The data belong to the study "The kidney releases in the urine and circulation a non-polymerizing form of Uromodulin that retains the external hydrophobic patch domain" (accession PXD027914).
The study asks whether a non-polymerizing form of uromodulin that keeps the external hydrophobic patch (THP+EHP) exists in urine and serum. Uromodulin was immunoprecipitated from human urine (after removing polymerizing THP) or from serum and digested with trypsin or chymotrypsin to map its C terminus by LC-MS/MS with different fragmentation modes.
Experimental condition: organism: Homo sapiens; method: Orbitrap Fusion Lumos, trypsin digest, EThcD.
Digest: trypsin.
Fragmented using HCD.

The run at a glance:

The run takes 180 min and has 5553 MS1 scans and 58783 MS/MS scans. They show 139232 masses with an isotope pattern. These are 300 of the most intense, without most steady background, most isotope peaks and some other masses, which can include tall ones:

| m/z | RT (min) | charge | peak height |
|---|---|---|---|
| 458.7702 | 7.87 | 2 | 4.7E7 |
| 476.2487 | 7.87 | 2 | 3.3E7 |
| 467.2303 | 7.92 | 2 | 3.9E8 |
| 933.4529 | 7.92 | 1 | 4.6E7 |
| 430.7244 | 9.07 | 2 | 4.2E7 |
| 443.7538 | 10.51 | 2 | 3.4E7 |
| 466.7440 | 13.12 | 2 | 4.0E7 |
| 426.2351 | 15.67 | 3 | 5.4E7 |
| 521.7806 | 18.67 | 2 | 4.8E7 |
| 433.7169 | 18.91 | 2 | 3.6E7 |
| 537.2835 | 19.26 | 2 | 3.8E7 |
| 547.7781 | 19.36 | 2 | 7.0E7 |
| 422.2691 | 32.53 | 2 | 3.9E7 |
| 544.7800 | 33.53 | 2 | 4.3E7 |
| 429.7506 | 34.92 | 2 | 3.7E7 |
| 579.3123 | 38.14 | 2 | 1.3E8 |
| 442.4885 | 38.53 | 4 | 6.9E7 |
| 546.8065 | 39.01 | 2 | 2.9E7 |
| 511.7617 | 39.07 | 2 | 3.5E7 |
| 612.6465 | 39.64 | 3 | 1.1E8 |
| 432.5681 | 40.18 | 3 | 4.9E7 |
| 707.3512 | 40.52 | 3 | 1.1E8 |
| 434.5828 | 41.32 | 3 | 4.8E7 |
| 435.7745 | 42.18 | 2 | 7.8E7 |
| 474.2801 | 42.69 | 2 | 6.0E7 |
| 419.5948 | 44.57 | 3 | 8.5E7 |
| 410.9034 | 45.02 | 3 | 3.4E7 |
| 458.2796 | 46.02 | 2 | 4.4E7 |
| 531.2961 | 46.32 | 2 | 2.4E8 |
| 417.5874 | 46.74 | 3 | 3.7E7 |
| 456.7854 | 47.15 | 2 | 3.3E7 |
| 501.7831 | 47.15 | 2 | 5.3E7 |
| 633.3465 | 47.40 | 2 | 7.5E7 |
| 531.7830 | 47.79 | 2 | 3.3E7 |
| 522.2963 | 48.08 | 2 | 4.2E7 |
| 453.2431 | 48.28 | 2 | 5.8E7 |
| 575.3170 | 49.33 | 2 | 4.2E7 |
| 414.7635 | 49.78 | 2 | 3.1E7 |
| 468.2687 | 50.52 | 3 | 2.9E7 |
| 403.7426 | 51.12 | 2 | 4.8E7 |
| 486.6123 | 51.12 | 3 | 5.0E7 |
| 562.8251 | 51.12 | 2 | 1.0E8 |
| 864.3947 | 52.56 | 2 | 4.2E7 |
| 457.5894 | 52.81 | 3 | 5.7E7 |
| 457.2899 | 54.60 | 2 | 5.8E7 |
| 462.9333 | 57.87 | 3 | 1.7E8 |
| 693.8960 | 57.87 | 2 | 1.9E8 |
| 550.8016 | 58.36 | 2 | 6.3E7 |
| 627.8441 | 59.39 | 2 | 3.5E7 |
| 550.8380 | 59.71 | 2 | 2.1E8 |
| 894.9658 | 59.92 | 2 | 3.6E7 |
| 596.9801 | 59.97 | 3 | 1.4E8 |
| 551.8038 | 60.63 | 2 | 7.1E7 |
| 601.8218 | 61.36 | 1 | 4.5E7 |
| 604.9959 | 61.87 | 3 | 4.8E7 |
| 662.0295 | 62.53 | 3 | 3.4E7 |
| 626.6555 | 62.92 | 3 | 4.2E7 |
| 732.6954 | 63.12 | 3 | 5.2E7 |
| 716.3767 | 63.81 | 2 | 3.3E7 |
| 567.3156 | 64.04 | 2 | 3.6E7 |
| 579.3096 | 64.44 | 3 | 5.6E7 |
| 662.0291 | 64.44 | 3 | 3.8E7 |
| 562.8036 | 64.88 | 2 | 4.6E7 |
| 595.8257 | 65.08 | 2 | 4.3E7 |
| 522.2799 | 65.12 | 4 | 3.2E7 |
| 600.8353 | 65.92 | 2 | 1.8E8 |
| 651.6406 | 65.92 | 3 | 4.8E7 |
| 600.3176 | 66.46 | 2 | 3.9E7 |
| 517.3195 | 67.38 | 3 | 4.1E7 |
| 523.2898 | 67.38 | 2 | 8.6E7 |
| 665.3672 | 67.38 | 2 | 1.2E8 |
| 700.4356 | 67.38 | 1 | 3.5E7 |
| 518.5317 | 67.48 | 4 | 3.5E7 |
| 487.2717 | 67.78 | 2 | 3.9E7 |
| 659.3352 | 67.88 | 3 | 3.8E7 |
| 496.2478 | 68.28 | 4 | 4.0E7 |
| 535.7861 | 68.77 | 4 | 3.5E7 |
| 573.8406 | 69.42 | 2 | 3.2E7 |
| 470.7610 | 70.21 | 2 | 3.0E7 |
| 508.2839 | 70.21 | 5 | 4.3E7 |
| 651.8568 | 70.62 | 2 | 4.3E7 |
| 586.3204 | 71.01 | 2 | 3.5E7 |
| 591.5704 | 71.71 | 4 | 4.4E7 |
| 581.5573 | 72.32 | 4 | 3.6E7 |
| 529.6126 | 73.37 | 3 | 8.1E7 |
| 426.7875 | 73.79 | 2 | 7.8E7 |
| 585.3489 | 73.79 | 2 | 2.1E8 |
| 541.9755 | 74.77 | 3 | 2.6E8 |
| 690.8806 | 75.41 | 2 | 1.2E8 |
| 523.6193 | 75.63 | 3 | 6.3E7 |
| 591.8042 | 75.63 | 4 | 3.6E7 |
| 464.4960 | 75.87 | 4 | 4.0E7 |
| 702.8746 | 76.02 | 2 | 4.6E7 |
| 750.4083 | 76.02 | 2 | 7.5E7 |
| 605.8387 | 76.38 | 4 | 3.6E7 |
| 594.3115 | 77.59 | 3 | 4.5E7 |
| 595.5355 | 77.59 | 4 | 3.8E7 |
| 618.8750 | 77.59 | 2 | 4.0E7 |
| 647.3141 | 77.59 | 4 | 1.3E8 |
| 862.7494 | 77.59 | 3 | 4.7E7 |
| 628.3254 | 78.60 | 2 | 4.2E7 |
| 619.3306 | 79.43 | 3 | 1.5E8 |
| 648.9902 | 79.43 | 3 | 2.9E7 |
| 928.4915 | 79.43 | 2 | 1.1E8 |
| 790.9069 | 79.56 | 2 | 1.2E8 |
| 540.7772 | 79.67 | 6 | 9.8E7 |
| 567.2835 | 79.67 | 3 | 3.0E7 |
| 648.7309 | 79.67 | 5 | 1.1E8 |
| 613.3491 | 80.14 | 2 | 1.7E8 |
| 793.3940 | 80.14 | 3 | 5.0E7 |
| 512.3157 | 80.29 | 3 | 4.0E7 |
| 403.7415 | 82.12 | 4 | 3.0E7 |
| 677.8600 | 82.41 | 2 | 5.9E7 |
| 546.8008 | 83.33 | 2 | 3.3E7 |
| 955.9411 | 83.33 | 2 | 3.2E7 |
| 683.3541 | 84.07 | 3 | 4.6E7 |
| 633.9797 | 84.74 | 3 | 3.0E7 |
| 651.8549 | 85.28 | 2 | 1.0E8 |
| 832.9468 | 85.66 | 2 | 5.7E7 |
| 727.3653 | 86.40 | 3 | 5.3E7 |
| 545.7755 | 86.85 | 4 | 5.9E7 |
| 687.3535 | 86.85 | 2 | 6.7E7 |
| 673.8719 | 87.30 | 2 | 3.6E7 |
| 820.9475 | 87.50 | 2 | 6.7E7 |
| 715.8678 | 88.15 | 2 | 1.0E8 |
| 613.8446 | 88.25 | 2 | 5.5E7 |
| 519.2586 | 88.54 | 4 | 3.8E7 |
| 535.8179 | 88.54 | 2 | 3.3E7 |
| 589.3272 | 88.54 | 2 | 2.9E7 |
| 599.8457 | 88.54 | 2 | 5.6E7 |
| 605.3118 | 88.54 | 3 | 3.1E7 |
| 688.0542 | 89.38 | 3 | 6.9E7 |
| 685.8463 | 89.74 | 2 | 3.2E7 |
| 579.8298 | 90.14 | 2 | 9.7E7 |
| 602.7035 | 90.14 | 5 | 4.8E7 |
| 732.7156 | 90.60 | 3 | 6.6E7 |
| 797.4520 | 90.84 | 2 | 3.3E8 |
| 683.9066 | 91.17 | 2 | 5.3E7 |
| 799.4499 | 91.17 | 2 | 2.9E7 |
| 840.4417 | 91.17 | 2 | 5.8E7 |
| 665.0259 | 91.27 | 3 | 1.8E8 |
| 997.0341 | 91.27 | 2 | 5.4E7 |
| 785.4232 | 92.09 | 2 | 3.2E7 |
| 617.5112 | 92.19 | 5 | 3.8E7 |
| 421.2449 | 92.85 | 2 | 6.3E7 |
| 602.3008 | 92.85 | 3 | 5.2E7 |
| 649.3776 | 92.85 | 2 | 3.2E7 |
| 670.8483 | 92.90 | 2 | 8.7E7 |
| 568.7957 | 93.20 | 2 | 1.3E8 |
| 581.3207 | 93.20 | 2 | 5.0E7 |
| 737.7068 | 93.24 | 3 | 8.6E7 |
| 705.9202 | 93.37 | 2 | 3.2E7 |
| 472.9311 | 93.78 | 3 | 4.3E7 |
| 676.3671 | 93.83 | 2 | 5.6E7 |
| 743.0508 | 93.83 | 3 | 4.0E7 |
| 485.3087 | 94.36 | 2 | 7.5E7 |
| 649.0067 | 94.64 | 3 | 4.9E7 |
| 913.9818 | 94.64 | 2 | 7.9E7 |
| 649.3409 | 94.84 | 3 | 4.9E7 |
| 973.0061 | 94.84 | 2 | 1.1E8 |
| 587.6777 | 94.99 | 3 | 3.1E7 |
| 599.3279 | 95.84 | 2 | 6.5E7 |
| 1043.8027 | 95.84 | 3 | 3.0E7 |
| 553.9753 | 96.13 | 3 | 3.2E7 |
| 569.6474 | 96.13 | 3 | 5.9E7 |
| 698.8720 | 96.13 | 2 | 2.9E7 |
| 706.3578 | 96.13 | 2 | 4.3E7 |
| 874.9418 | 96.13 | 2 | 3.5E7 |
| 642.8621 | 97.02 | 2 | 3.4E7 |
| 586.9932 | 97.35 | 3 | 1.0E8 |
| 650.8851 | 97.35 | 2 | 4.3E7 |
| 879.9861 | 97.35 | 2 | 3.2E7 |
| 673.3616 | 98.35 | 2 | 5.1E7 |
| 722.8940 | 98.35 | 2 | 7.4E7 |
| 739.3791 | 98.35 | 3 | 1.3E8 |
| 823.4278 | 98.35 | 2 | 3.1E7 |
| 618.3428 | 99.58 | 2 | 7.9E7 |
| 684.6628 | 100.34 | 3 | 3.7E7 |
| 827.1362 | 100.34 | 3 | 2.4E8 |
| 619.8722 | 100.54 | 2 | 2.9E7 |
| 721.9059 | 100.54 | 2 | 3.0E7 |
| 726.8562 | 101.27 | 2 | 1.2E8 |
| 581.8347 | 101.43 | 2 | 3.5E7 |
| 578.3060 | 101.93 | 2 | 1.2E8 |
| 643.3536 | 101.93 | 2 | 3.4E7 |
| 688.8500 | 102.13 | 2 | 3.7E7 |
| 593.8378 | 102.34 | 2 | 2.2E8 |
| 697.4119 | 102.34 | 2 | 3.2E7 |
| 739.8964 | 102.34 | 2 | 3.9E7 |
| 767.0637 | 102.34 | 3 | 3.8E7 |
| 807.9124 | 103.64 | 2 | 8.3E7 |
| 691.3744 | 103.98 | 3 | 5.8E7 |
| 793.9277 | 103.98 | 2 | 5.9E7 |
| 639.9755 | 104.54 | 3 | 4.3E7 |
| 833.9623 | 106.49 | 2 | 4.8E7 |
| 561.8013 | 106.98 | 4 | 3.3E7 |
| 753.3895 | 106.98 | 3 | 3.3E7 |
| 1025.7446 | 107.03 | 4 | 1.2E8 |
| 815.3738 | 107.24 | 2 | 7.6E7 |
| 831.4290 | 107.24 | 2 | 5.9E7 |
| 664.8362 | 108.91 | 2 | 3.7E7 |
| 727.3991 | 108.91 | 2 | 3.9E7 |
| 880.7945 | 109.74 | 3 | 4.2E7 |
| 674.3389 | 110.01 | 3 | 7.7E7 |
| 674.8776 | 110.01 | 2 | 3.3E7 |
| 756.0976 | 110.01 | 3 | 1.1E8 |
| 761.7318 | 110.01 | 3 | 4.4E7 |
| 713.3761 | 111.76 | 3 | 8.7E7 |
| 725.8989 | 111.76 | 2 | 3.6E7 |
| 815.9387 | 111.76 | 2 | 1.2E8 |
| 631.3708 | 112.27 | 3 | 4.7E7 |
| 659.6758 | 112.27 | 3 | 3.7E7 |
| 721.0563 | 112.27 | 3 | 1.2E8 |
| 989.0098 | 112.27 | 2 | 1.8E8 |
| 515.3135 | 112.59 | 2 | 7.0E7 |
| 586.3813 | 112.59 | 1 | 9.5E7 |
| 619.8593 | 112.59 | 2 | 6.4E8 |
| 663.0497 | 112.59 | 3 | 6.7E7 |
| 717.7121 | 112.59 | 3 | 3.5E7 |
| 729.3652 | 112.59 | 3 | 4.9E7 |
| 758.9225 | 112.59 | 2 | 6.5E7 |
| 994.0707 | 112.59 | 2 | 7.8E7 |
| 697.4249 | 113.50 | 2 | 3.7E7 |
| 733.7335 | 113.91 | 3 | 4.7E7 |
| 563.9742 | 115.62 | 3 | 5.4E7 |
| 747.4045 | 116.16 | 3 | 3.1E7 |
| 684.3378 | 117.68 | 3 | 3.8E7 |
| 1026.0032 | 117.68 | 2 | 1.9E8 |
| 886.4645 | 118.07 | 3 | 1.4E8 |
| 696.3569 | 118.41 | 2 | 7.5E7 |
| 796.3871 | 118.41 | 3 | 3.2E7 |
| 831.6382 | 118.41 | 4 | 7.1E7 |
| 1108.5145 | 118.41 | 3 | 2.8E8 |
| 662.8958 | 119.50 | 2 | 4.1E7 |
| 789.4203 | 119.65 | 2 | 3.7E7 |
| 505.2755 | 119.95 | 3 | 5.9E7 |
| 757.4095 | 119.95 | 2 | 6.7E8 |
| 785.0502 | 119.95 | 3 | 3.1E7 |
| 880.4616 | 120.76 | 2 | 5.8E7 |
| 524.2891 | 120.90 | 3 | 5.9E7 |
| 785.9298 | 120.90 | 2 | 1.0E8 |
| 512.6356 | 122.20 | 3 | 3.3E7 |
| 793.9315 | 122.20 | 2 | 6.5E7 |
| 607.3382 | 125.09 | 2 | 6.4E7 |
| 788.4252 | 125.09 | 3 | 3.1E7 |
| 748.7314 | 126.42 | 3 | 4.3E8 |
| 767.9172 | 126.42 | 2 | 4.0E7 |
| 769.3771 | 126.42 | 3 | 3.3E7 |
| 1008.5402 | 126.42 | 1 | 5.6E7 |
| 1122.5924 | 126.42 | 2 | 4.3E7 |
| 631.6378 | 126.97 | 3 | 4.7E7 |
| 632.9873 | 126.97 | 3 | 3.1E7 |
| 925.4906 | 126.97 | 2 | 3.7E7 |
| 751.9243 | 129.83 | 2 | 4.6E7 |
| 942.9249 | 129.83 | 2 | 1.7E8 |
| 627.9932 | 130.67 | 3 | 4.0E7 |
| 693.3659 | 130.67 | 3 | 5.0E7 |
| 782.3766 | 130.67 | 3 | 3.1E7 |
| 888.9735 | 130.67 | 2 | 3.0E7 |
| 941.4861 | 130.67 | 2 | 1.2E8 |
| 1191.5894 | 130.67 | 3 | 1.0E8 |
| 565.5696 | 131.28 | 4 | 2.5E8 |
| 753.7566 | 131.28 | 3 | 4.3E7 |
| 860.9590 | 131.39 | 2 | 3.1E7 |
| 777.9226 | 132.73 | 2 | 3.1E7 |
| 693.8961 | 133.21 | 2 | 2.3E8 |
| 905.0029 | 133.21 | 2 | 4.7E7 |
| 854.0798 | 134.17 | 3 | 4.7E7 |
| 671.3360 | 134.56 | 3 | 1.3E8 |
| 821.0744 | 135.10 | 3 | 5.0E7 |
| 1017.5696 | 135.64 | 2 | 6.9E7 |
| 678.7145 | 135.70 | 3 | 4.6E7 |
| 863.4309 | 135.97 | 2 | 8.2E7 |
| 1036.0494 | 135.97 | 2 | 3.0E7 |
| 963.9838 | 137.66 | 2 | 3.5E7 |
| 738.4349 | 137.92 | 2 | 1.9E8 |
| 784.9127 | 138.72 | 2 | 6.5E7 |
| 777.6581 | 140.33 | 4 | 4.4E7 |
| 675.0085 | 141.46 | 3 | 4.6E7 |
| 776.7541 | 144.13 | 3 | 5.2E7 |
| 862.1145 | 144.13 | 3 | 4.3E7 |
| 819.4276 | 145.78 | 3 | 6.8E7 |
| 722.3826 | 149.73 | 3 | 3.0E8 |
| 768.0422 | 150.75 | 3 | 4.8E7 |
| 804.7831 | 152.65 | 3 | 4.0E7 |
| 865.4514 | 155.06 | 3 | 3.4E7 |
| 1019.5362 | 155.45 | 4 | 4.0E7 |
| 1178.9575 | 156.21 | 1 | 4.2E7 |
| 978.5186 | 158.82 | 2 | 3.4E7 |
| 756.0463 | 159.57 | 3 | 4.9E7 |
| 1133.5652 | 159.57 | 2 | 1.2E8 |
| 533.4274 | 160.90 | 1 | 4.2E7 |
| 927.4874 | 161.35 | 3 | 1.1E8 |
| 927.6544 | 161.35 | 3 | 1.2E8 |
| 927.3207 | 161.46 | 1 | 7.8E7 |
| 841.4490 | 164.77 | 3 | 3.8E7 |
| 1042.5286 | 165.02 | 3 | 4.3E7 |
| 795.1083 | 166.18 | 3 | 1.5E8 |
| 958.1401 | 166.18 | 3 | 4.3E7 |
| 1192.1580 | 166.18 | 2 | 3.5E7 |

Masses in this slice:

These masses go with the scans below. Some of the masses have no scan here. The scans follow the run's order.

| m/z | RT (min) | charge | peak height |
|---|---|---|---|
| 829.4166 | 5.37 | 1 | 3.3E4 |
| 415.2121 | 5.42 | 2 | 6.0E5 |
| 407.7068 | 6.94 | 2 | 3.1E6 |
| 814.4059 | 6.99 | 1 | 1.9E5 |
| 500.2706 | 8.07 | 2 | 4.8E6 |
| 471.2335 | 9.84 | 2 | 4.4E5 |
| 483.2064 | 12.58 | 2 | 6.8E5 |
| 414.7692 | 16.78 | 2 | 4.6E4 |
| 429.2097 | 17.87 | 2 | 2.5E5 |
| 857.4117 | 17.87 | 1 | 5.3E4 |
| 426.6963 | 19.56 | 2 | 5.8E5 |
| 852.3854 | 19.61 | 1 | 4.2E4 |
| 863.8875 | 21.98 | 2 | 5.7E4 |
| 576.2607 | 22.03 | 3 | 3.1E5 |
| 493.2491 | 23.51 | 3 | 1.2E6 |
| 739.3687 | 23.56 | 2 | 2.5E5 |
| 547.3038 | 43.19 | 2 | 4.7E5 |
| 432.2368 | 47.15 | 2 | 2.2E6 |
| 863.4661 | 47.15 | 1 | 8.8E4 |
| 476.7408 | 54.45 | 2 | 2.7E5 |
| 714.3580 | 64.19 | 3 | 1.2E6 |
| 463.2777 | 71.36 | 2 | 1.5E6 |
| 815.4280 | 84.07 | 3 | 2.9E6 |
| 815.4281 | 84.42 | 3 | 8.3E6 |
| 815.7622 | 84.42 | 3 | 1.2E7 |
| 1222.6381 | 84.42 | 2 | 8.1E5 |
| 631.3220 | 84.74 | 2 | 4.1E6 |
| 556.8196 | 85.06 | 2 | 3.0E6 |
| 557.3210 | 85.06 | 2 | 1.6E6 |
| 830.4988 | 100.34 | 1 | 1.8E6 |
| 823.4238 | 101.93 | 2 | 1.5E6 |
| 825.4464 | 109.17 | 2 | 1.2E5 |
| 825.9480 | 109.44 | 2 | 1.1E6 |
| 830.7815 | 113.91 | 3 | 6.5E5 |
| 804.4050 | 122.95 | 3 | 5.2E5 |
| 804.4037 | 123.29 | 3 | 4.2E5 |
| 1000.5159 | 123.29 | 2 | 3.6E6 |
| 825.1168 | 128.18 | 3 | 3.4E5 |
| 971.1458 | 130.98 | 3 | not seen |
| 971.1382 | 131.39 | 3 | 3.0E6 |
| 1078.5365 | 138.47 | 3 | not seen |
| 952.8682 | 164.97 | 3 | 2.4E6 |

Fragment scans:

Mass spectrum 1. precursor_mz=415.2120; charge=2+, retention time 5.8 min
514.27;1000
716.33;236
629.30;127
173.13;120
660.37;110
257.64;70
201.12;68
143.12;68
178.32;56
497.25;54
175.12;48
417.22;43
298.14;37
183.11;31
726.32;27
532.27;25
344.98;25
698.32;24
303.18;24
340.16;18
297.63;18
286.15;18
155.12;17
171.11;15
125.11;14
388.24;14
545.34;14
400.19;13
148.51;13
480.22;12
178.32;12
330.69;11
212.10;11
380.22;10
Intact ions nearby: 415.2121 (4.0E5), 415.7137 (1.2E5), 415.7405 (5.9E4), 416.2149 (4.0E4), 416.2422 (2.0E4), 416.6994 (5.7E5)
Hits:
1. LSDPNQR (almost certain)
Peak assignments:
a2: 173.13
y1: 175.12
b2-H2O: 183.11
b2: 201.12
internal-PN: 212.10
y4²⁺: 257.64
y2-NH3: 286.15
b3-H2O: 298.14
y2: 303.18
internal-PNQ: 340.16
y3-NH3: 400.19
y3: 417.22
y4-NH3: 497.25
y4: 514.27
y5: 629.30
y6-H2O: 698.32
y6: 716.33

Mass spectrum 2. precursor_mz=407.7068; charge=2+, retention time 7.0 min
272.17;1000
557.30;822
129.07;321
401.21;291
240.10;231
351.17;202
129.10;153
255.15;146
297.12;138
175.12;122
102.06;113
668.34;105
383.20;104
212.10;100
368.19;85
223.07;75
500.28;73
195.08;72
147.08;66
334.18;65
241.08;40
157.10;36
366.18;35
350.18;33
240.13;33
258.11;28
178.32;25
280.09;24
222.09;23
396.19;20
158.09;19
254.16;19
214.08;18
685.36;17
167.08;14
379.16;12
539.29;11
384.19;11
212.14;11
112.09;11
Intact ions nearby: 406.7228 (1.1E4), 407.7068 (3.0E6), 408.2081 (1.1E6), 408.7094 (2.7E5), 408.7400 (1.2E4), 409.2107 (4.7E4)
Hits:
1. EQGVEPR (almost certain)
Peak assignments:
a1: 102.06
imm(R-NH3): 112.09
internal-GV-CO: 129.10
internal-GV: 157.10
y1-NH3: 158.09
y1: 175.12
b2-H2O: 240.10
b2-NH3: 241.08
y2-H2O: 254.16
y2-NH3: 255.15
b2: 258.11
y2: 272.17
b3-H2O: 297.12
y6-H2O²⁺: 334.18
y3-H2O: 383.20
y3-NH3: 384.19
b4-H2O: 396.19
y3: 401.21
y4: 500.28
y5-H2O: 539.29
y5: 557.30
y6-NH3: 668.34
y6: 685.36

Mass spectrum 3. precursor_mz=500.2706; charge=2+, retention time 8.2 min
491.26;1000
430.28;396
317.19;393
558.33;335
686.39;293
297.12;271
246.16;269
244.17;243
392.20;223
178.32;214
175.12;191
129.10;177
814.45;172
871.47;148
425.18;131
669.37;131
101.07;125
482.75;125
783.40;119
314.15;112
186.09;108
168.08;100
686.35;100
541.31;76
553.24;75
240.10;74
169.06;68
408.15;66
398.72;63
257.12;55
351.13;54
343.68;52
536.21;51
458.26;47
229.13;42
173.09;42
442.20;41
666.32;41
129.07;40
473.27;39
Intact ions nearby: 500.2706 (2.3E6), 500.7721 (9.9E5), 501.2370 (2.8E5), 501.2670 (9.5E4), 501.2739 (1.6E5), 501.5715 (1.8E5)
Hits:
1. QGQQQLAAR (almost certain)
Peak assignments:
a1: 101.07
b2-H2O: 168.08
b2-NH3: 169.06
y1: 175.12
b2: 186.09
y2-NH3: 229.13
y2: 246.16
internal-QQ: 257.12
b3-NH3: 297.12
b3: 314.15
y3: 317.19
b4-NH3: 425.18
y4: 430.28
b4: 442.20
precursor-H2O²⁺: 491.26
y5-NH3: 541.31
b5-NH3: 553.24
y5: 558.33
b6-NH3: 666.32
y6-NH3: 669.37
y6: 686.39
y7: 814.45
y8: 871.47

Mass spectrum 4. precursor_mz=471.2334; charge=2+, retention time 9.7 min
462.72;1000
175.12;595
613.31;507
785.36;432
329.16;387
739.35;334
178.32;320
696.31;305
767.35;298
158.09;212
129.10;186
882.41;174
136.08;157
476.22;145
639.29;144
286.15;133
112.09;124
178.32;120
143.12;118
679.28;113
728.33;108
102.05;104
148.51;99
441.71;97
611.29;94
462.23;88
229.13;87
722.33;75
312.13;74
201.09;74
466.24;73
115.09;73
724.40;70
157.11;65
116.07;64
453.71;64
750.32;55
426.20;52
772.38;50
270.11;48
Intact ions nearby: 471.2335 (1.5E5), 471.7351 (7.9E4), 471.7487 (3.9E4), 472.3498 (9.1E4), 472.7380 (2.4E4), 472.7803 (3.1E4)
Hits:
1. RGDFYGAR (almost certain)
Peak assignments:
imm(R-NH3): 112.09
imm(Y): 136.08
y1-H2O: 157.11
y1-NH3: 158.09
y1: 175.12
y2-NH3: 229.13
y3-NH3: 286.15
b3-NH3: 312.13
b3: 329.16
precursor-H2O²⁺: 462.23
precursor-NH3²⁺: 462.72
y4: 466.24
b4: 476.22
a5: 611.29
y5: 613.31
b5: 639.29
b6-NH3: 679.28
b6: 696.31
y6: 728.33
a7: 739.35
b7-NH3: 750.32
b7: 767.35
y7: 785.36

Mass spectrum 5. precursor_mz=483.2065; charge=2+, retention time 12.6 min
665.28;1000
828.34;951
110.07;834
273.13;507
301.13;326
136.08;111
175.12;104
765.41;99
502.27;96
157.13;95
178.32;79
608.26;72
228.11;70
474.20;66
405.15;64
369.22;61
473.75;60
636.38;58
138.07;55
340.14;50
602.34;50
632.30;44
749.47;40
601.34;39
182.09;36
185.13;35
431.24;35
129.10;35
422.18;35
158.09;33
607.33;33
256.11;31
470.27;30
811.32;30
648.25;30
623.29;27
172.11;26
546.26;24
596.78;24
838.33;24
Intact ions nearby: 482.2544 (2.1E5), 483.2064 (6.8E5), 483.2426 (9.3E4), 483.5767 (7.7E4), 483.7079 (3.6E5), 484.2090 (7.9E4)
Hits:
1. HYGWC[Carbamidomethyl]SR (almost certain)
Peak assignments:
imm(H): 110.07
imm(Y): 136.08
y1-NH3: 158.09
y1: 175.12
a2: 273.13
b2: 301.13
b3-H2O: 340.14
y3-NH3: 405.15
y3: 422.18
precursor-H2O²⁺: 474.20
y4: 608.26
y5-NH3: 648.25
y5: 665.28
y6-NH3: 811.32
y6: 828.34

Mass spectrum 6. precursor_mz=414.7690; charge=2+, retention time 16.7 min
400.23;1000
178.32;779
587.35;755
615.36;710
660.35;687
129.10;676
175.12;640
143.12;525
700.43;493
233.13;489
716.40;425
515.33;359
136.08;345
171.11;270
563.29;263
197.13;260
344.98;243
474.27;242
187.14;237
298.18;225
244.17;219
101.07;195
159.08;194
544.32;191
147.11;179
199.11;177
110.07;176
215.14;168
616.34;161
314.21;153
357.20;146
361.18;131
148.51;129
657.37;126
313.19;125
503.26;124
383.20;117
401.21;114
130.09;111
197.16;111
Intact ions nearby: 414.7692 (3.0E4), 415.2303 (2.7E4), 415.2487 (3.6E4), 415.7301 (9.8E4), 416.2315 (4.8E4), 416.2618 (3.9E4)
Hits:
1. KIILADR (about even)
2. KLLEAVR (less likely)
Peak assignments for the first candidate:
y1: 175.12
y3: 361.18
y4: 474.27
y5: 587.35
y6: 700.43

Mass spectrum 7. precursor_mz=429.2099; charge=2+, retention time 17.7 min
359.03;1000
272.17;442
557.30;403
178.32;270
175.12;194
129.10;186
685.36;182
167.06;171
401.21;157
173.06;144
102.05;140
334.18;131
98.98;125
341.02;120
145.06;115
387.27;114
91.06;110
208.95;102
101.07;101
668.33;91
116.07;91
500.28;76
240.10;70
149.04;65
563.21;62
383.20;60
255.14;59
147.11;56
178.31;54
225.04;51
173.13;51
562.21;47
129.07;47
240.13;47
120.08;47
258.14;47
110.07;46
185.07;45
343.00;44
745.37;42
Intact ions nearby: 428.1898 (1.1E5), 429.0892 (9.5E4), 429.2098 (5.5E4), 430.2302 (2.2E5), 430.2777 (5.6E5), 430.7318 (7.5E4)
Compared with scan 2, this peptide measures about 43.01 Da heavier. Recurring here: that scan's y1, y2, y3, y4, y5 and y6.
Hits:
1. [Carbamyl]-EQGVEPR (highly likely)
Peak assignments:
imm(Q): 101.07
imm(E): 102.05
a1: 145.06
b1: 173.06
y1: 175.12
y2-NH3: 255.14
y2: 272.17
y6-H2O²⁺: 334.18
y3-H2O: 383.20
y3: 401.21
y4: 500.28
y5: 557.30
y6-NH3: 668.33
y6: 685.36

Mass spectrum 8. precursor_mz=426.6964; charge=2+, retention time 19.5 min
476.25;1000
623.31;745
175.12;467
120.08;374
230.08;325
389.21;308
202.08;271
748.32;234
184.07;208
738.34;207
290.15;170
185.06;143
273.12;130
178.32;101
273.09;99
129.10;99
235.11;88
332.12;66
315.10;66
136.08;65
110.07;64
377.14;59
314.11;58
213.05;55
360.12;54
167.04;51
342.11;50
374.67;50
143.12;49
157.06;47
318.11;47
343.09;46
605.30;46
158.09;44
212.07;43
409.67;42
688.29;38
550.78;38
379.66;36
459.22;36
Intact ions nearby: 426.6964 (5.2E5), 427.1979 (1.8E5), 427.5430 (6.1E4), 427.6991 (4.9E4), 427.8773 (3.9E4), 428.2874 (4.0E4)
Hits:
1. NDFSVDR (almost certain)
Peak assignments:
imm(F): 120.08
y1-NH3: 158.09
y1: 175.12
a2: 202.08
b2-H2O: 212.07
b2-NH3: 213.05
b2: 230.08
internal-FS: 235.11
y2-NH3: 273.12
y2: 290.15
b3-NH3: 360.12
b3: 377.14
y3: 389.21
y4-NH3: 459.22
y4: 476.25
y5-H2O: 605.30
y5: 623.31
y6: 738.34

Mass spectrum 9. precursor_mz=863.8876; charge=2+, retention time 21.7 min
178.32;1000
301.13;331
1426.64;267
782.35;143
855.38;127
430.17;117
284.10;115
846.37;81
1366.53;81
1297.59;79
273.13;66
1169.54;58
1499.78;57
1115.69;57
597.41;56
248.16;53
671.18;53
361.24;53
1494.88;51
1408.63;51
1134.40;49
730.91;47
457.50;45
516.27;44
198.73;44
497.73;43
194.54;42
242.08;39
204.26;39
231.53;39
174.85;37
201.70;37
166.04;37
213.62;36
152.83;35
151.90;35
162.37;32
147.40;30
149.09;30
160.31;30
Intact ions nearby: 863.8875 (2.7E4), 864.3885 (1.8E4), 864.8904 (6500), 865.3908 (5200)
Hits:
1. YHEQDNNSYSQLTK (highly likely)
Peak assignments:
y2: 248.16
a2: 273.13
b2: 301.13
y3: 361.24
b3: 430.17
y13²⁺: 782.35
precursor-NH3²⁺: 855.38
b9-NH3: 1134.40
y10: 1169.54
y11: 1297.59
b11: 1366.53
y12-H2O: 1408.63
y12: 1426.64

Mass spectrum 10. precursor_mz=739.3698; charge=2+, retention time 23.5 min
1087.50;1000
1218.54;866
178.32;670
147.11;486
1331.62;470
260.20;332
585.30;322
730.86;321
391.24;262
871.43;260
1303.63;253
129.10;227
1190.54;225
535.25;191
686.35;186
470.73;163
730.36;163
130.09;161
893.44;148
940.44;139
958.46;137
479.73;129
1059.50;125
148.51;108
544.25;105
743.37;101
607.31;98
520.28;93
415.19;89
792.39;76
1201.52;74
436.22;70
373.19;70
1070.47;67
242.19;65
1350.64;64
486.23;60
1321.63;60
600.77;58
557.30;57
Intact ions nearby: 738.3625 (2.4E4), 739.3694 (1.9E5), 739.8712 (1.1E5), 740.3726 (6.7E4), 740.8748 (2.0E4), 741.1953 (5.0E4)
Hits:
1. REEAVTGQSEMLK (almost certain)
Peak assignments:
y1-H2O: 129.10
y1-NH3: 130.09
y1: 147.11
y2-H2O: 242.19
y2: 260.20
y3: 391.24
b3: 415.19
b8²⁺: 436.22
b9-H2O²⁺: 470.73
b9²⁺: 479.73
b4: 486.23
y4: 520.28
b10-H2O²⁺: 535.25
b10²⁺: 544.25
a5: 557.30
b5: 585.30
b11-H2O²⁺: 600.77
y5: 607.31
b6: 686.35
precursor-H2O²⁺: 730.36
precursor-NH3²⁺: 730.86
b7: 743.37
y7: 792.39
b8: 871.43
y8: 893.44
b9-H2O: 940.44
b9: 958.46
a10: 1059.50
b10-NH3: 1070.47
b10: 1087.50
a11: 1190.54
b11-NH3: 1201.52
b11: 1218.54
y12-H2O: 1303.63
y12: 1321.63
b12: 1331.62

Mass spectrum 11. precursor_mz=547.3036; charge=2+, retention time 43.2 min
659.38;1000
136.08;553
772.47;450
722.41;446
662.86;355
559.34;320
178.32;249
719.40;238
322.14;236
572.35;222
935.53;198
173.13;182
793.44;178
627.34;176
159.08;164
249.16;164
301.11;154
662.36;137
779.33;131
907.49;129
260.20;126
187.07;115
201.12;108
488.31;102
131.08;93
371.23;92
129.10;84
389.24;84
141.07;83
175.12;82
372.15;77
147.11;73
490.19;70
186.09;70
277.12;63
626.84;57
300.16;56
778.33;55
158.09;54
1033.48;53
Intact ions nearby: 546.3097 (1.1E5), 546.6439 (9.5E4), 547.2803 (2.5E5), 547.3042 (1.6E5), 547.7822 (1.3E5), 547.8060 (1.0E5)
Hits:
1. SAYISGQVIR (more likely than not)
2. SAYISGQVLR (less likely)
Peak assignments for the first candidate:
a2: 131.08
imm(Y): 136.08
b2-H2O: 141.07
y1-NH3: 158.09
b2: 159.08
internal-IS-CO: 173.13
y1: 175.12
internal-GQ: 186.09
internal-IS: 201.12
b3: 322.14
y5: 572.35
y6: 659.38
y7: 772.47
y8: 935.53

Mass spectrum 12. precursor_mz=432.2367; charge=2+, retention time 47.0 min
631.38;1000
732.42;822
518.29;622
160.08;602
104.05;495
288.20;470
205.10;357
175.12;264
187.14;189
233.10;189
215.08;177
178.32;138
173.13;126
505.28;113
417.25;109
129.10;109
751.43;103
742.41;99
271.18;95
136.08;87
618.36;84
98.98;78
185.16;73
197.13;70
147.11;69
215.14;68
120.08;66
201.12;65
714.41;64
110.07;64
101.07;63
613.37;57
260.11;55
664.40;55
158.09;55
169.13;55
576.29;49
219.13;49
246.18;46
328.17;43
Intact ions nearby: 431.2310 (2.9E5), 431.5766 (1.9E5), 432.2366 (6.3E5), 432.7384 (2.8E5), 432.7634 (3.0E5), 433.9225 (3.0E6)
Hits:
1. MTLTELR (almost certain)
Peak assignments:
imm(M): 104.05
y1-NH3: 158.09
y1: 175.12
internal-TL-CO: 187.14
internal-TL-H2O: 197.13
a2: 205.10
b2-H2O: 215.08
internal-TL: 215.14
b2: 233.10
y2-NH3: 271.18
y2: 288.20
b3-H2O: 328.17
y3: 417.25
y4: 518.29
y5-H2O: 613.37
y5: 631.38
y6-H2O: 714.41
y6: 732.42

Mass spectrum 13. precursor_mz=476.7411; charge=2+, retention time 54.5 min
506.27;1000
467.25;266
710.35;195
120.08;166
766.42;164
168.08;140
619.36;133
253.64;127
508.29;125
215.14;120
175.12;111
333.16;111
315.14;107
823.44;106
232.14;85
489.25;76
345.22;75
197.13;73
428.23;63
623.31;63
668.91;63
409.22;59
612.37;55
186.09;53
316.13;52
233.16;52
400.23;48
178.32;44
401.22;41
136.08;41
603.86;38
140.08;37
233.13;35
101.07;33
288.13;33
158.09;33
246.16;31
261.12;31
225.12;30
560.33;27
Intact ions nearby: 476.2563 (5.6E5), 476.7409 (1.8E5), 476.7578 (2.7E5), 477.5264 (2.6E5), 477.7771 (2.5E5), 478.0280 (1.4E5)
Hits:
1. ELSDYLGR (almost certain)
Peak assignments:
imm(Y): 136.08
y1-NH3: 158.09
y1: 175.12
a2: 215.14
b2-H2O: 225.12
y2: 232.14
y3: 345.22
y4: 508.29
y5: 623.31
y6: 710.35
Likely co-fragmented peptide: QGFIPYAR, charge 2, m/z 476.26; its peaks: b2 186.09, y2 246.16, b3 333.16, y3 409.22, y4 506.27, y5 619.36, y6 766.42, y7 823.44

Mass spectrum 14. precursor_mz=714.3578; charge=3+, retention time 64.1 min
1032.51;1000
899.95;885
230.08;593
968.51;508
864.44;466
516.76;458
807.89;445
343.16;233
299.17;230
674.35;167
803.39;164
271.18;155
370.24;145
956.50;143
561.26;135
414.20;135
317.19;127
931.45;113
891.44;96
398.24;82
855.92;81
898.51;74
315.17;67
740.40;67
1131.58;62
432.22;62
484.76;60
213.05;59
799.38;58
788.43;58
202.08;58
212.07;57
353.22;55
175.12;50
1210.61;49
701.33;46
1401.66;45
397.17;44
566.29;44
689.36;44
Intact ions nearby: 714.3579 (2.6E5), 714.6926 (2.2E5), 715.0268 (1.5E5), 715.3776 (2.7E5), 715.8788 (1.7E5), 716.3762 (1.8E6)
Hits:
1. DNIALGRPSASQQEIEDAAR (almost certain)
Peak assignments:
y1: 175.12
a2: 202.08
b2-H2O: 212.07
b2-NH3: 213.05
b2: 230.08
internal-NIA: 299.17
a3: 315.17
y3: 317.19
b3: 343.16
b4-NH3: 397.17
b4: 414.20
y4: 432.22
y5: 561.26
b6-H2O: 566.29
y6: 674.35
y13²⁺: 701.33
b7: 740.40
y15-NH3²⁺: 799.38
y7: 803.39
y15²⁺: 807.89
y16-NH3²⁺: 855.92
y16²⁺: 864.44
y17-NH3²⁺: 891.44
y17²⁺: 899.95
y8: 931.45
y18²⁺: 956.50
b12: 1210.61
y13: 1401.66

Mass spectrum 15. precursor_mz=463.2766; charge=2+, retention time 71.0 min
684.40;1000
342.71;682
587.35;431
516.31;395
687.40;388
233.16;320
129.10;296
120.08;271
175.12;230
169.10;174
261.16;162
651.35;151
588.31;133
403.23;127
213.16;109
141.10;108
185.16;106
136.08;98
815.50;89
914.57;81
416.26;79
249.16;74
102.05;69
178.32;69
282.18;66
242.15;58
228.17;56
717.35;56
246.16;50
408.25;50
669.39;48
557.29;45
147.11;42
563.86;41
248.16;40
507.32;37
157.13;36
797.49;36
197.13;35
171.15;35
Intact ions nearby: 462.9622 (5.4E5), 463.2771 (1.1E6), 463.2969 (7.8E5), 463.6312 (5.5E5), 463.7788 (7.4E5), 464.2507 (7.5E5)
Hits:
1. AGLPALLDR (almost certain)
Peak assignments:
internal-PA-CO: 141.10
internal-PA: 169.10
y1: 175.12
b3: 242.15
internal-LPA: 282.18
y6²⁺: 342.71
y3: 403.23
y4: 516.31
y5: 587.35
y6: 684.40
y7: 797.49

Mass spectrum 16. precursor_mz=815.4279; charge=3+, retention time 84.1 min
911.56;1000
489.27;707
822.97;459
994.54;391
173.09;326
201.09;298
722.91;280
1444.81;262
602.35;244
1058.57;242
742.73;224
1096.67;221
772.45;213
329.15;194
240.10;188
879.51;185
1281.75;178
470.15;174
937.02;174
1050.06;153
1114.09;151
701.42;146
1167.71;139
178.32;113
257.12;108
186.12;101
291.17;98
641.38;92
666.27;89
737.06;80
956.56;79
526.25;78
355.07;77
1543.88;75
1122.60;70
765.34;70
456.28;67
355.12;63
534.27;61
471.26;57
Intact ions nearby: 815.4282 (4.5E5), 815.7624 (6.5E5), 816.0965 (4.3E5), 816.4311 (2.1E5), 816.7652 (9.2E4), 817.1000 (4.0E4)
Hits:
1. AEQQDDLTVYNAGKPIVLPTSGK (almost certain)
Peak assignments:
a2: 173.09
y2-H2O: 186.12
b2: 201.09
internal-QQ: 257.12
y3: 291.17
b3: 329.15
y9²⁺: 456.28
y5-H2O: 471.26
y5: 489.27
y6: 602.35
y13²⁺: 641.38
y7: 701.42
y14²⁺: 722.91
y15²⁺: 772.45
y16²⁺: 822.97
y17²⁺: 879.51
y9: 911.56
y18²⁺: 937.02
y19²⁺: 994.54
y20-NH3²⁺: 1050.06
y20²⁺: 1058.57
y11: 1096.67
y21-NH3²⁺: 1114.09
y21²⁺: 1122.60
y12: 1167.71
y13: 1281.75
y14: 1444.81
y15: 1543.88

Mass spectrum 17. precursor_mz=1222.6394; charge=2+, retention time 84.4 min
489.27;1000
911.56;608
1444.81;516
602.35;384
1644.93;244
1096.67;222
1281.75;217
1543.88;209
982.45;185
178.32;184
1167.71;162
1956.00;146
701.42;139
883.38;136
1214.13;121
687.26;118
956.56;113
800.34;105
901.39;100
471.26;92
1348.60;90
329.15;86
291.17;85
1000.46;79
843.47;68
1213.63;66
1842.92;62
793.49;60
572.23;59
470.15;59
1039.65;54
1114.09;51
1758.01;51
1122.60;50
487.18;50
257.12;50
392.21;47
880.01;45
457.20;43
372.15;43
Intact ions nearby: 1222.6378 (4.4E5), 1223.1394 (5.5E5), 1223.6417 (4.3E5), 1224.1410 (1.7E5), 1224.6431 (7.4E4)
The same neutral mass as scan 16, at another charge and at about the same time. The peaks in common include scan 16's y7, y9, y11, y12, y13, y14, y15 and y21²⁺.
Hits:
1. AEQQDDLTVYNAGKPIVLPTSGK (almost certain)
Peak assignments:
internal-QQ: 257.12
y3: 291.17
b3: 329.15
internal-QQD: 372.15
y4: 392.21
b4: 457.20
y5-H2O: 471.26
internal-QQDD: 487.18
y5: 489.27
b5: 572.23
y6: 602.35
b6: 687.26
y7: 701.42
b7: 800.34
b8-H2O: 883.38
b8: 901.39
y9: 911.56
b9-H2O: 982.45
b9: 1000.46
y10: 1039.65
y11: 1096.67
y21-NH3²⁺: 1114.09
y21²⁺: 1122.60
y12: 1167.71
precursor-H2O²⁺: 1213.63
precursor-NH3²⁺: 1214.13
y13: 1281.75
b12: 1348.60
y14: 1444.81
y15: 1543.88
y16: 1644.93
y17: 1758.01
b17: 1842.92
b18: 1956.00

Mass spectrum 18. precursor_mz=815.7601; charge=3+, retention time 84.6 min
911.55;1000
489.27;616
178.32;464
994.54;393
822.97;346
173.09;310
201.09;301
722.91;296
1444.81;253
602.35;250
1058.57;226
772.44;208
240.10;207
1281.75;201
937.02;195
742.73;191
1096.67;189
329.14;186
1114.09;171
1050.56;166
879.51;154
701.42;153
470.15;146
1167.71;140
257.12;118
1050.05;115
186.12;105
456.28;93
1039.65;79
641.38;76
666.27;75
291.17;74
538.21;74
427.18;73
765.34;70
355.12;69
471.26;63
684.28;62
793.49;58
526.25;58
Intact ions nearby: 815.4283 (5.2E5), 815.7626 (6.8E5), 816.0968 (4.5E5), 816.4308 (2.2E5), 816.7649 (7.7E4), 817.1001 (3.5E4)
Hits:
1. AEQQDDLTVYNAGKPIVLPTSGK via the M+1 peak (almost certain)
Peak assignments:
a2: 173.09
y2-H2O: 186.12
b2: 201.09
internal-QQ: 257.12
y3: 291.17
b3: 329.14
y9²⁺: 456.28
y5-H2O: 471.26
y5: 489.27
y6: 602.35
y13²⁺: 641.38
y7: 701.42
y14²⁺: 722.91
y15²⁺: 772.44
y16²⁺: 822.97
y17²⁺: 879.51
y9: 911.55
y18²⁺: 937.02
y19²⁺: 994.54
y10: 1039.65
y20-NH3²⁺: 1050.05
y20-NH3²⁺ iso1: 1050.56
y20²⁺: 1058.57
y11: 1096.67
y21-NH3²⁺: 1114.09
y12: 1167.71
y13: 1281.75
y14: 1444.81

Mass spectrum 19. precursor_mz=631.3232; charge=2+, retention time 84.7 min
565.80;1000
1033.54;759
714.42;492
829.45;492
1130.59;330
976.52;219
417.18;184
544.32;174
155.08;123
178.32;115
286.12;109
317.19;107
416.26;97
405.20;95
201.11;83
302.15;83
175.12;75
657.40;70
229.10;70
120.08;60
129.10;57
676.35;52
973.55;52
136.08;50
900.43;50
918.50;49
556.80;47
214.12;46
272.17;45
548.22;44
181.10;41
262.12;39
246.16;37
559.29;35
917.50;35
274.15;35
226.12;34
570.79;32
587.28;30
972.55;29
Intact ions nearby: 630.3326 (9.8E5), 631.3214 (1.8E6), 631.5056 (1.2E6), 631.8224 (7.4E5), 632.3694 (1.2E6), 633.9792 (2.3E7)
Hits:
1. MPGFDGLQVAAR (almost certain)
Peak assignments:
imm(F): 120.08
internal-PG: 155.08
y1: 175.12
a2: 201.11
b2: 229.10
y2: 246.16
b3: 286.12
internal-PGF: 302.15
y3: 317.19
y4: 416.26
internal-PGFD: 417.18
y5: 544.32
b5: 548.22
y11-H2O²⁺: 556.80
y11²⁺: 565.80
internal-PGFDGL: 587.28
y6: 657.40
y7: 714.42
y8: 829.45
y9: 976.52
y10: 1033.54
y11: 1130.59

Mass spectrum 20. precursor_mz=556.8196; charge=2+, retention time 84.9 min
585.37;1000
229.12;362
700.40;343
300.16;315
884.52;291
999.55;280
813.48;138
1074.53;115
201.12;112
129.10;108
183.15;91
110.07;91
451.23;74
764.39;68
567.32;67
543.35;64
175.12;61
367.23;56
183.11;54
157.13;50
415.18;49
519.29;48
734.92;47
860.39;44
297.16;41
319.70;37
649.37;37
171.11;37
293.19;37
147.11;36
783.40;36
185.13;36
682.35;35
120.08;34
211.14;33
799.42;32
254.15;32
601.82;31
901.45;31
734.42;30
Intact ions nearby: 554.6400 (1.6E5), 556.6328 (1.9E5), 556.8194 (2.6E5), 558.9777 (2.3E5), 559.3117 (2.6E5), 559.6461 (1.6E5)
Hits:
1. IDALDPLTVR (almost certain)
Peak assignments:
internal-AL-CO: 157.13
y1: 175.12
internal-PL-CO: 183.15
internal-AL: 185.13
a2: 201.12
internal-PL: 211.14
b2: 229.12
y5²⁺: 293.19
b3: 300.16
internal-DALD: 415.18
y5: 585.37
y6: 700.40
y7: 813.48
y8: 884.52
y9: 999.55

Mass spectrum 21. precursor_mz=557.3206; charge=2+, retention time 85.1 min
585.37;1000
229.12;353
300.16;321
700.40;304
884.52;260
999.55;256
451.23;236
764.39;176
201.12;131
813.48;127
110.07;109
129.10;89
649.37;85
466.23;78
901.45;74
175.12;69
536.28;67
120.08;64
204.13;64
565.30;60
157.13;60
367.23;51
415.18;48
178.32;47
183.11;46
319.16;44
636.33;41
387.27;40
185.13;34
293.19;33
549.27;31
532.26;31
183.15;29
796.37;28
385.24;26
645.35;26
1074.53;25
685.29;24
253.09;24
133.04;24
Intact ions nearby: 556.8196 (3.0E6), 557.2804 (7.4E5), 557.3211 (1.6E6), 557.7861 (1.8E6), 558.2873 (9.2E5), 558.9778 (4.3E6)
Hits:
1. IDALDPLTVR via the M+1 peak (almost certain)
Peak assignments:
internal-AL-CO: 157.13
y1: 175.12
internal-AL: 185.13
a2: 201.12
b2: 229.12
y5²⁺: 293.19
b3: 300.16
internal-DALD: 415.18
y5: 585.37
y6: 700.40
y7: 813.48
y8: 884.52
y9: 999.55

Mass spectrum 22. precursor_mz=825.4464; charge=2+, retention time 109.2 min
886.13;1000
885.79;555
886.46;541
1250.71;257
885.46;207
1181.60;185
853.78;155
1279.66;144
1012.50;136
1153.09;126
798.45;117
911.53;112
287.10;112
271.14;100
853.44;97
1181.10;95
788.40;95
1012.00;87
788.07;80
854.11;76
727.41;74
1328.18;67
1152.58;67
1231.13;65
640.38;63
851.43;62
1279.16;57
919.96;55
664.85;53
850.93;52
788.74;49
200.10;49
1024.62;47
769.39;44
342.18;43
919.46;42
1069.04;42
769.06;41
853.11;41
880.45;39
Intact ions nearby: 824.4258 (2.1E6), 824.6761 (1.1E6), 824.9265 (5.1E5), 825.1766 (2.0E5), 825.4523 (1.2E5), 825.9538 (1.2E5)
Hits:
1. DGNLPEIIASPSPIAR (highly likely)
Peak assignments:
b3: 287.10
y6: 640.38
y7: 727.41
y8: 798.45
y9: 911.53
y10: 1024.62
y12: 1250.71

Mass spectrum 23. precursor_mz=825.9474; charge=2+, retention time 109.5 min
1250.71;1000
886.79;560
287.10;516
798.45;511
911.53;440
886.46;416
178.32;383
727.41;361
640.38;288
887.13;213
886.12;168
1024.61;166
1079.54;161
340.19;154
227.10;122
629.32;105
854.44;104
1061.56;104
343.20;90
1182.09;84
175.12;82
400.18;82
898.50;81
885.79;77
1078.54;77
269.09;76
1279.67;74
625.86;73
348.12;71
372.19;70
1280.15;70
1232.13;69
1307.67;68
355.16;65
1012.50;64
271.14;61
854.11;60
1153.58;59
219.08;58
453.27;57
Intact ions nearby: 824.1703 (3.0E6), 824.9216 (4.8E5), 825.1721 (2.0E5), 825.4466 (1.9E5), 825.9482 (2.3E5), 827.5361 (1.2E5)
Hits:
1. DGNLPEIIASPSPIAR via the M+1 peak (almost certain)
Peak assignments:
y1: 175.12
internal-PE: 227.10
b3-H2O: 269.09
b3: 287.10
internal-LPE: 340.19
a4: 372.19
b4: 400.18
internal-LPEI: 453.27
y12²⁺: 625.86
y6: 640.38
y7: 727.41
y8: 798.45
y9: 911.53
y10: 1024.61
y12: 1250.71

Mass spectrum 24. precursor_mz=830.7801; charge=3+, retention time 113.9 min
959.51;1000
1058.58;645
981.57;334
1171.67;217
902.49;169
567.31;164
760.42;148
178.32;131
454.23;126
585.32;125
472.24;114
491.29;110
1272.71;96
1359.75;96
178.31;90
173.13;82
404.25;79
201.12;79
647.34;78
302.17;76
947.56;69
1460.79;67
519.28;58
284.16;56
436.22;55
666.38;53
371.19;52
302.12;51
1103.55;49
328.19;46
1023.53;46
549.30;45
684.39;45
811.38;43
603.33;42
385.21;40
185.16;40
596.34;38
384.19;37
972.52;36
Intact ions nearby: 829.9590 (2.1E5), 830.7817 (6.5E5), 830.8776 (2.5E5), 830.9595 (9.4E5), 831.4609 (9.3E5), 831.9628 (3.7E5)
Hits:
1. VLPSQAPGC[Carbamidomethyl]LPGM[Oxidation]LAPPAQNITLK via the M+1 peak (about even)
Peak assignments:
a2: 185.16
y9²⁺: 491.29
b6: 596.34
y9: 981.57
b10: 1023.53
b11-NH3: 1103.55

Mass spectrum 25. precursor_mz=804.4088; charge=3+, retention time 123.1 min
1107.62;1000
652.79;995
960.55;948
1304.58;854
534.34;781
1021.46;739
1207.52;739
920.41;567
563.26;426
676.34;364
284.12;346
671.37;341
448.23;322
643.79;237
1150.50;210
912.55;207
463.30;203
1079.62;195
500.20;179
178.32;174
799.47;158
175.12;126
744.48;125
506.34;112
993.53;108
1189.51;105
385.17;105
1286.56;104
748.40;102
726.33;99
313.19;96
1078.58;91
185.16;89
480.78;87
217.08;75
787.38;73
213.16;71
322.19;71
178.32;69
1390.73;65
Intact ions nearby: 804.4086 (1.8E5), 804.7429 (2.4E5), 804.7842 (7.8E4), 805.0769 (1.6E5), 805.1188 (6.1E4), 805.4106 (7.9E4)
Hits:
1. LVIHAPLTDFPGETDEIDC[Carbamidomethyl]LR (highly likely)
Peak assignments:
y1: 175.12
a2: 185.16
b2: 213.16
internal-TD: 217.08
internal-PGE: 284.12
internal-IHA: 322.19
internal-PGET: 385.17
y3: 448.23
b4: 463.30
b9²⁺: 480.78
internal-PGETD: 500.20
a5: 506.34
b5: 534.34
y4: 563.26
y11-H2O²⁺: 643.79
y11²⁺: 652.79
y5: 676.34
y12²⁺: 726.33
b7: 744.48
y6-H2O: 787.38
y7: 920.41
b9: 960.55
y8: 1021.46
a10: 1079.62
b10: 1107.62
y9: 1150.50
y10-H2O: 1189.51
y10: 1207.52
y11-H2O: 1286.56
y11: 1304.58
b13: 1390.73

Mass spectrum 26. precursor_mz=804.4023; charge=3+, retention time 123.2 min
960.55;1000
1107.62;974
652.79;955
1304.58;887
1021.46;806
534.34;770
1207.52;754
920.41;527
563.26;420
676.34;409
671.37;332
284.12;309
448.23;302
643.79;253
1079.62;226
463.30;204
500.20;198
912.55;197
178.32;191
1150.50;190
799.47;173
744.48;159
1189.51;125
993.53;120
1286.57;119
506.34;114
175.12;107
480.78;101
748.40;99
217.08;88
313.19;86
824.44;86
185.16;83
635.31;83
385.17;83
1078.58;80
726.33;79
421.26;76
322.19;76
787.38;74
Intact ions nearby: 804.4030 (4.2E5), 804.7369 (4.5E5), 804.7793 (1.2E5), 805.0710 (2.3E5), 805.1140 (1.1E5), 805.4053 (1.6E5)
Same precursor as scan 25 and at about the same time. Recurring here: that scan's y5, y7, y8, y9, y10, y11, y11²⁺ and y12²⁺.
Hits:
1. LVIHAPLTDFPGETDEIDC[Carbamidomethyl]LR (almost certain)
Peak assignments:
y1: 175.12
a2: 185.16
internal-TD: 217.08
internal-PGE: 284.12
internal-IHA: 322.19
internal-PGET: 385.17
internal-VIHA: 421.26
y3: 448.23
b4: 463.30
b9²⁺: 480.78
internal-PGETD: 500.20
a5: 506.34
b5: 534.34
y4: 563.26
y11-H2O²⁺: 643.79
y11²⁺: 652.79
y5: 676.34
y12²⁺: 726.33
b7: 744.48
y6-H2O: 787.38
y7: 920.41
b9: 960.55
y8: 1021.46
a10: 1079.62
b10: 1107.62
y9: 1150.50
y10-H2O: 1189.51
y10: 1207.52
y11-H2O: 1286.57
y11: 1304.58

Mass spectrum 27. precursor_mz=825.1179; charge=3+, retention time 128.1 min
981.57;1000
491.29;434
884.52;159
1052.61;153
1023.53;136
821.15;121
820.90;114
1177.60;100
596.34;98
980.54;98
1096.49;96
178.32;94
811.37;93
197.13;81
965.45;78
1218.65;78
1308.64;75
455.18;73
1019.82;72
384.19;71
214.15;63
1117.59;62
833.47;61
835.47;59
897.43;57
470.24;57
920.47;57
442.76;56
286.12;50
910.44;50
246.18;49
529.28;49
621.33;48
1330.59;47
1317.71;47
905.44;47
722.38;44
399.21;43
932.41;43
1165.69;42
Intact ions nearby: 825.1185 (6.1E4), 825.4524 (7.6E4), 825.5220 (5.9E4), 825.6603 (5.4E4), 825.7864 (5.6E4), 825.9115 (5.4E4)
Hits:
1. VLPSQAPGC[Carbamidomethyl]LPGMLAPPAQNITLK (about even)
2. LLPGQSPGC[Carbamidomethyl]LPGMLAPPAQNITLK (about even)
Peak assignments for the first candidate:
internal-PGM: 286.12
internal-PSQA: 384.19
internal-LPGM: 399.21
y8²⁺: 442.76
internal-PGMLA: 470.24
y9²⁺: 491.29
b6: 596.34
internal-PPAQNI: 621.33
y8: 884.52
b9: 910.44
y9: 981.57
b10: 1023.53
y10: 1052.61
y11: 1165.69
b12: 1177.60
b13: 1308.64
Likely co-fragmented peptide: QLDDIQERFDSYQNEVVTHFNSTATLVK, charge 4, m/z 825.16; its peaks: y2 246.18, y8 833.47, y9 980.54, y10 1117.59, y11 1218.65, y12 1317.71

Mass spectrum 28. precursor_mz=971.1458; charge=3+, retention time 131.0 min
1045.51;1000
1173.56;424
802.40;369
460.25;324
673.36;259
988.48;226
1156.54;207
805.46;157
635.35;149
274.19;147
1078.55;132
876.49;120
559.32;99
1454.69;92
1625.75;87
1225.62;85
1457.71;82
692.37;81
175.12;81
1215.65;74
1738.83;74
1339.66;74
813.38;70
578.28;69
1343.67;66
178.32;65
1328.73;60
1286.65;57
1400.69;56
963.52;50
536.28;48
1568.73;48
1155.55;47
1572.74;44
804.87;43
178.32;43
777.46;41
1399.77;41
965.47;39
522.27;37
Hits:
1. IGIDHVGIASDFNDGGGLQGWENVGEVR (more likely than not)
2. IGIDHVGIASDFNDGGGIQGWENVGEVR (less likely)
Peak assignments for the first candidate:
y1: 175.12
y2: 274.19
y4: 460.25
b5: 536.28
y5: 559.32
y10-H2O²⁺: 578.28
b6: 635.35
y6: 673.36
b7: 692.37
a8: 777.46
y7: 802.40
b17-NH3²⁺: 804.87
b8: 805.46
b17²⁺: 813.38
b9: 876.49
b10: 963.52
precursor-NH3³⁺: 965.47
y8: 988.48
y9: 1045.51
b11: 1078.55
y10-H2O: 1155.55
y10-NH3: 1156.54
y10: 1173.56
b12: 1225.62
y11: 1286.65
b13: 1339.66
y12: 1343.67
y13: 1400.69
b14: 1454.69
y14: 1457.71
b16: 1568.73
y15: 1572.74
b17: 1625.75
b18: 1738.83

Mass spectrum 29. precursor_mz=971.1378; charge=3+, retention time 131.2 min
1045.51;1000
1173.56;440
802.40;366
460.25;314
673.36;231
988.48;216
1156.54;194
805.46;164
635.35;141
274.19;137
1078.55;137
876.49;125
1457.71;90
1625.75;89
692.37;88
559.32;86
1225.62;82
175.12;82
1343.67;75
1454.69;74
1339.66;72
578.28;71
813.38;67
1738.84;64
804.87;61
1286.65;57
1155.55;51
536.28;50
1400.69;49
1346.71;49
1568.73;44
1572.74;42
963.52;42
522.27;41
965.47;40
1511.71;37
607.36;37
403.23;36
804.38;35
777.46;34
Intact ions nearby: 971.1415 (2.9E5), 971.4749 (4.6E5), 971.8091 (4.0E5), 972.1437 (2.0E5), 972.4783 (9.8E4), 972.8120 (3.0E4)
Hits:
1. IGIDHVGIASDFNDGGGLQGWENVGEVR (about even)
2. IGIDHVGIASDFNDGGGIQGWENVGEVR (about even)
Peak assignments for the first candidate:
y1: 175.12
y2: 274.19
y3: 403.23
y4: 460.25
b5: 536.28
y5: 559.32
y10-H2O²⁺: 578.28
a6: 607.36
b6: 635.35
y6: 673.36
b7: 692.37
a8: 777.46
y7: 802.40
b17-H2O²⁺: 804.38
b17-NH3²⁺: 804.87
b8: 805.46
b17²⁺: 813.38
b9: 876.49
b10: 963.52
precursor-NH3³⁺: 965.47
y8: 988.48
y9: 1045.51
b11: 1078.55
y10-H2O: 1155.55
y10-NH3: 1156.54
y10: 1173.56
b12: 1225.62
y11: 1286.65
b13: 1339.66
y12: 1343.67
y13: 1400.69
b14: 1454.69
y14: 1457.71
b15: 1511.71
b16: 1568.73
y15: 1572.74
b17: 1625.75
b18: 1738.84

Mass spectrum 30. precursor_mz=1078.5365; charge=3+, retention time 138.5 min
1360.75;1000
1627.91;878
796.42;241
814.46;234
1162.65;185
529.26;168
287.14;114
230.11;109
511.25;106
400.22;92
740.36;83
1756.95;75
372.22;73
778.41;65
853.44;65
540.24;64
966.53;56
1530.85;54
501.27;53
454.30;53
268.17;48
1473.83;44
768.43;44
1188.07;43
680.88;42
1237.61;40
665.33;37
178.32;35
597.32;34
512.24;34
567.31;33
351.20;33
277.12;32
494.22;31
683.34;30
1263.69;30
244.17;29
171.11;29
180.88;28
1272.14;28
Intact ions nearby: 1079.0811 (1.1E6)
Hits:
1. FEVGDLVVGATGWQSHC[Carbamidomethyl]IC[Carbamidomethyl]EGHNLIPLPK (about even)
Peak assignments:
y2: 244.17
b2: 277.12
y4: 454.30
y21²⁺: 1188.07
y22²⁺: 1237.61
Likely co-fragmented peptide: TQGLEPGLPTPVIITVYSDR, charge 2, m/z 1078.58; its peaks: b2 230.11, b3 287.14, b4 400.22, b5 529.26, y4 540.24, b7 683.34, y6 740.36, b8 796.42, y7 853.44, y8 966.53, y10 1162.65, y11 1263.69, y12 1360.75, y13 1473.83, y14 1530.85, y15 1627.91, y16 1756.95

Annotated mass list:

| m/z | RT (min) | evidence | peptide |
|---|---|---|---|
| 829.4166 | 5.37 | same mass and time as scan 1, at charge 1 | LSDPNQR |
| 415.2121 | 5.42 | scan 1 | LSDPNQR |
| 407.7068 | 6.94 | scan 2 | EQGVEPR |
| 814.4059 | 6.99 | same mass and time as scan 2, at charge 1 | EQGVEPR |
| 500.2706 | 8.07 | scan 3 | QGQQQLAAR |
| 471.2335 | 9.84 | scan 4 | RGDFYGAR |
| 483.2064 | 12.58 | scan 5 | HYGWC[Carbamidomethyl]SR |
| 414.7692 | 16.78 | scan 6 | KIILADR (uncertain) |
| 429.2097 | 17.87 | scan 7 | [Carbamyl]-EQGVEPR |
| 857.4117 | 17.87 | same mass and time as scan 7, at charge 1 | [Carbamyl]-EQGVEPR |
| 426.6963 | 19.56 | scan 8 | NDFSVDR |
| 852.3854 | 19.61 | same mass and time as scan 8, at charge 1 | NDFSVDR |
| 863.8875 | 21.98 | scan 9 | YHEQDNNSYSQLTK |
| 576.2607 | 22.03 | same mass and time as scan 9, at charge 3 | YHEQDNNSYSQLTK |
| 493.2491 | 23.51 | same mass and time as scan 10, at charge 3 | REEAVTGQSEMLK |
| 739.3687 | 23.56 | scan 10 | REEAVTGQSEMLK |
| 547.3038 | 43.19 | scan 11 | SAYISGQVIR (I or L uncertain) |
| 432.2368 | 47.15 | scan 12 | MTLTELR |
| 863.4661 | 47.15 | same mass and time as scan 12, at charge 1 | MTLTELR |
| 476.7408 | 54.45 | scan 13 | ELSDYLGR |
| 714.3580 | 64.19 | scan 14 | DNIALGRPSASQQEIEDAAR |
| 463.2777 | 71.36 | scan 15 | AGLPALLDR |
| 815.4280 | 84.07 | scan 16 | AEQQDDLTVYNAGKPIVLPTSGK |
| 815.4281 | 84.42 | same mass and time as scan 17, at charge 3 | AEQQDDLTVYNAGKPIVLPTSGK |
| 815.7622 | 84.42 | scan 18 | AEQQDDLTVYNAGKPIVLPTSGK via the M+1 peak |
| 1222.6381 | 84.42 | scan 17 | AEQQDDLTVYNAGKPIVLPTSGK |
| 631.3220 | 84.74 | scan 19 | MPGFDGLQVAAR |
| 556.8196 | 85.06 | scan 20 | IDALDPLTVR |
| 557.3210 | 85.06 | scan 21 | IDALDPLTVR via the M+1 peak |
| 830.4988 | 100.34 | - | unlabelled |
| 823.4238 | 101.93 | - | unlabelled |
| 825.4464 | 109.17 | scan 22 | DGNLPEIIASPSPIAR |
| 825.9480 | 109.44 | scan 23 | DGNLPEIIASPSPIAR via the M+1 peak |
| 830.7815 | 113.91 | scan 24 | VLPSQAPGC[Carbamidomethyl]LPGM[Oxidation]LAPPAQNITLK via the M+1 peak (only a guess) |
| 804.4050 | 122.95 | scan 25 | LVIHAPLTDFPGETDEIDC[Carbamidomethyl]LR |
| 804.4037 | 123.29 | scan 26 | LVIHAPLTDFPGETDEIDC[Carbamidomethyl]LR |
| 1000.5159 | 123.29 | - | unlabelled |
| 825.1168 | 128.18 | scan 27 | VLPSQAPGC[Carbamidomethyl]LPGMLAPPAQNITLK (only a guess) |
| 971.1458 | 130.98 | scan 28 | IGIDHVGIASDFNDGGGLQGWENVGEVR (I or L uncertain) |
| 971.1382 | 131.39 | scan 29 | IGIDHVGIASDFNDGGGLQGWENVGEVR (I or L uncertain) |
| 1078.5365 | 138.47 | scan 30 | FEVGDLVVGATGWQSHC[Carbamidomethyl]IC[Carbamidomethyl]EGHNLIPLPK (uncertain) |
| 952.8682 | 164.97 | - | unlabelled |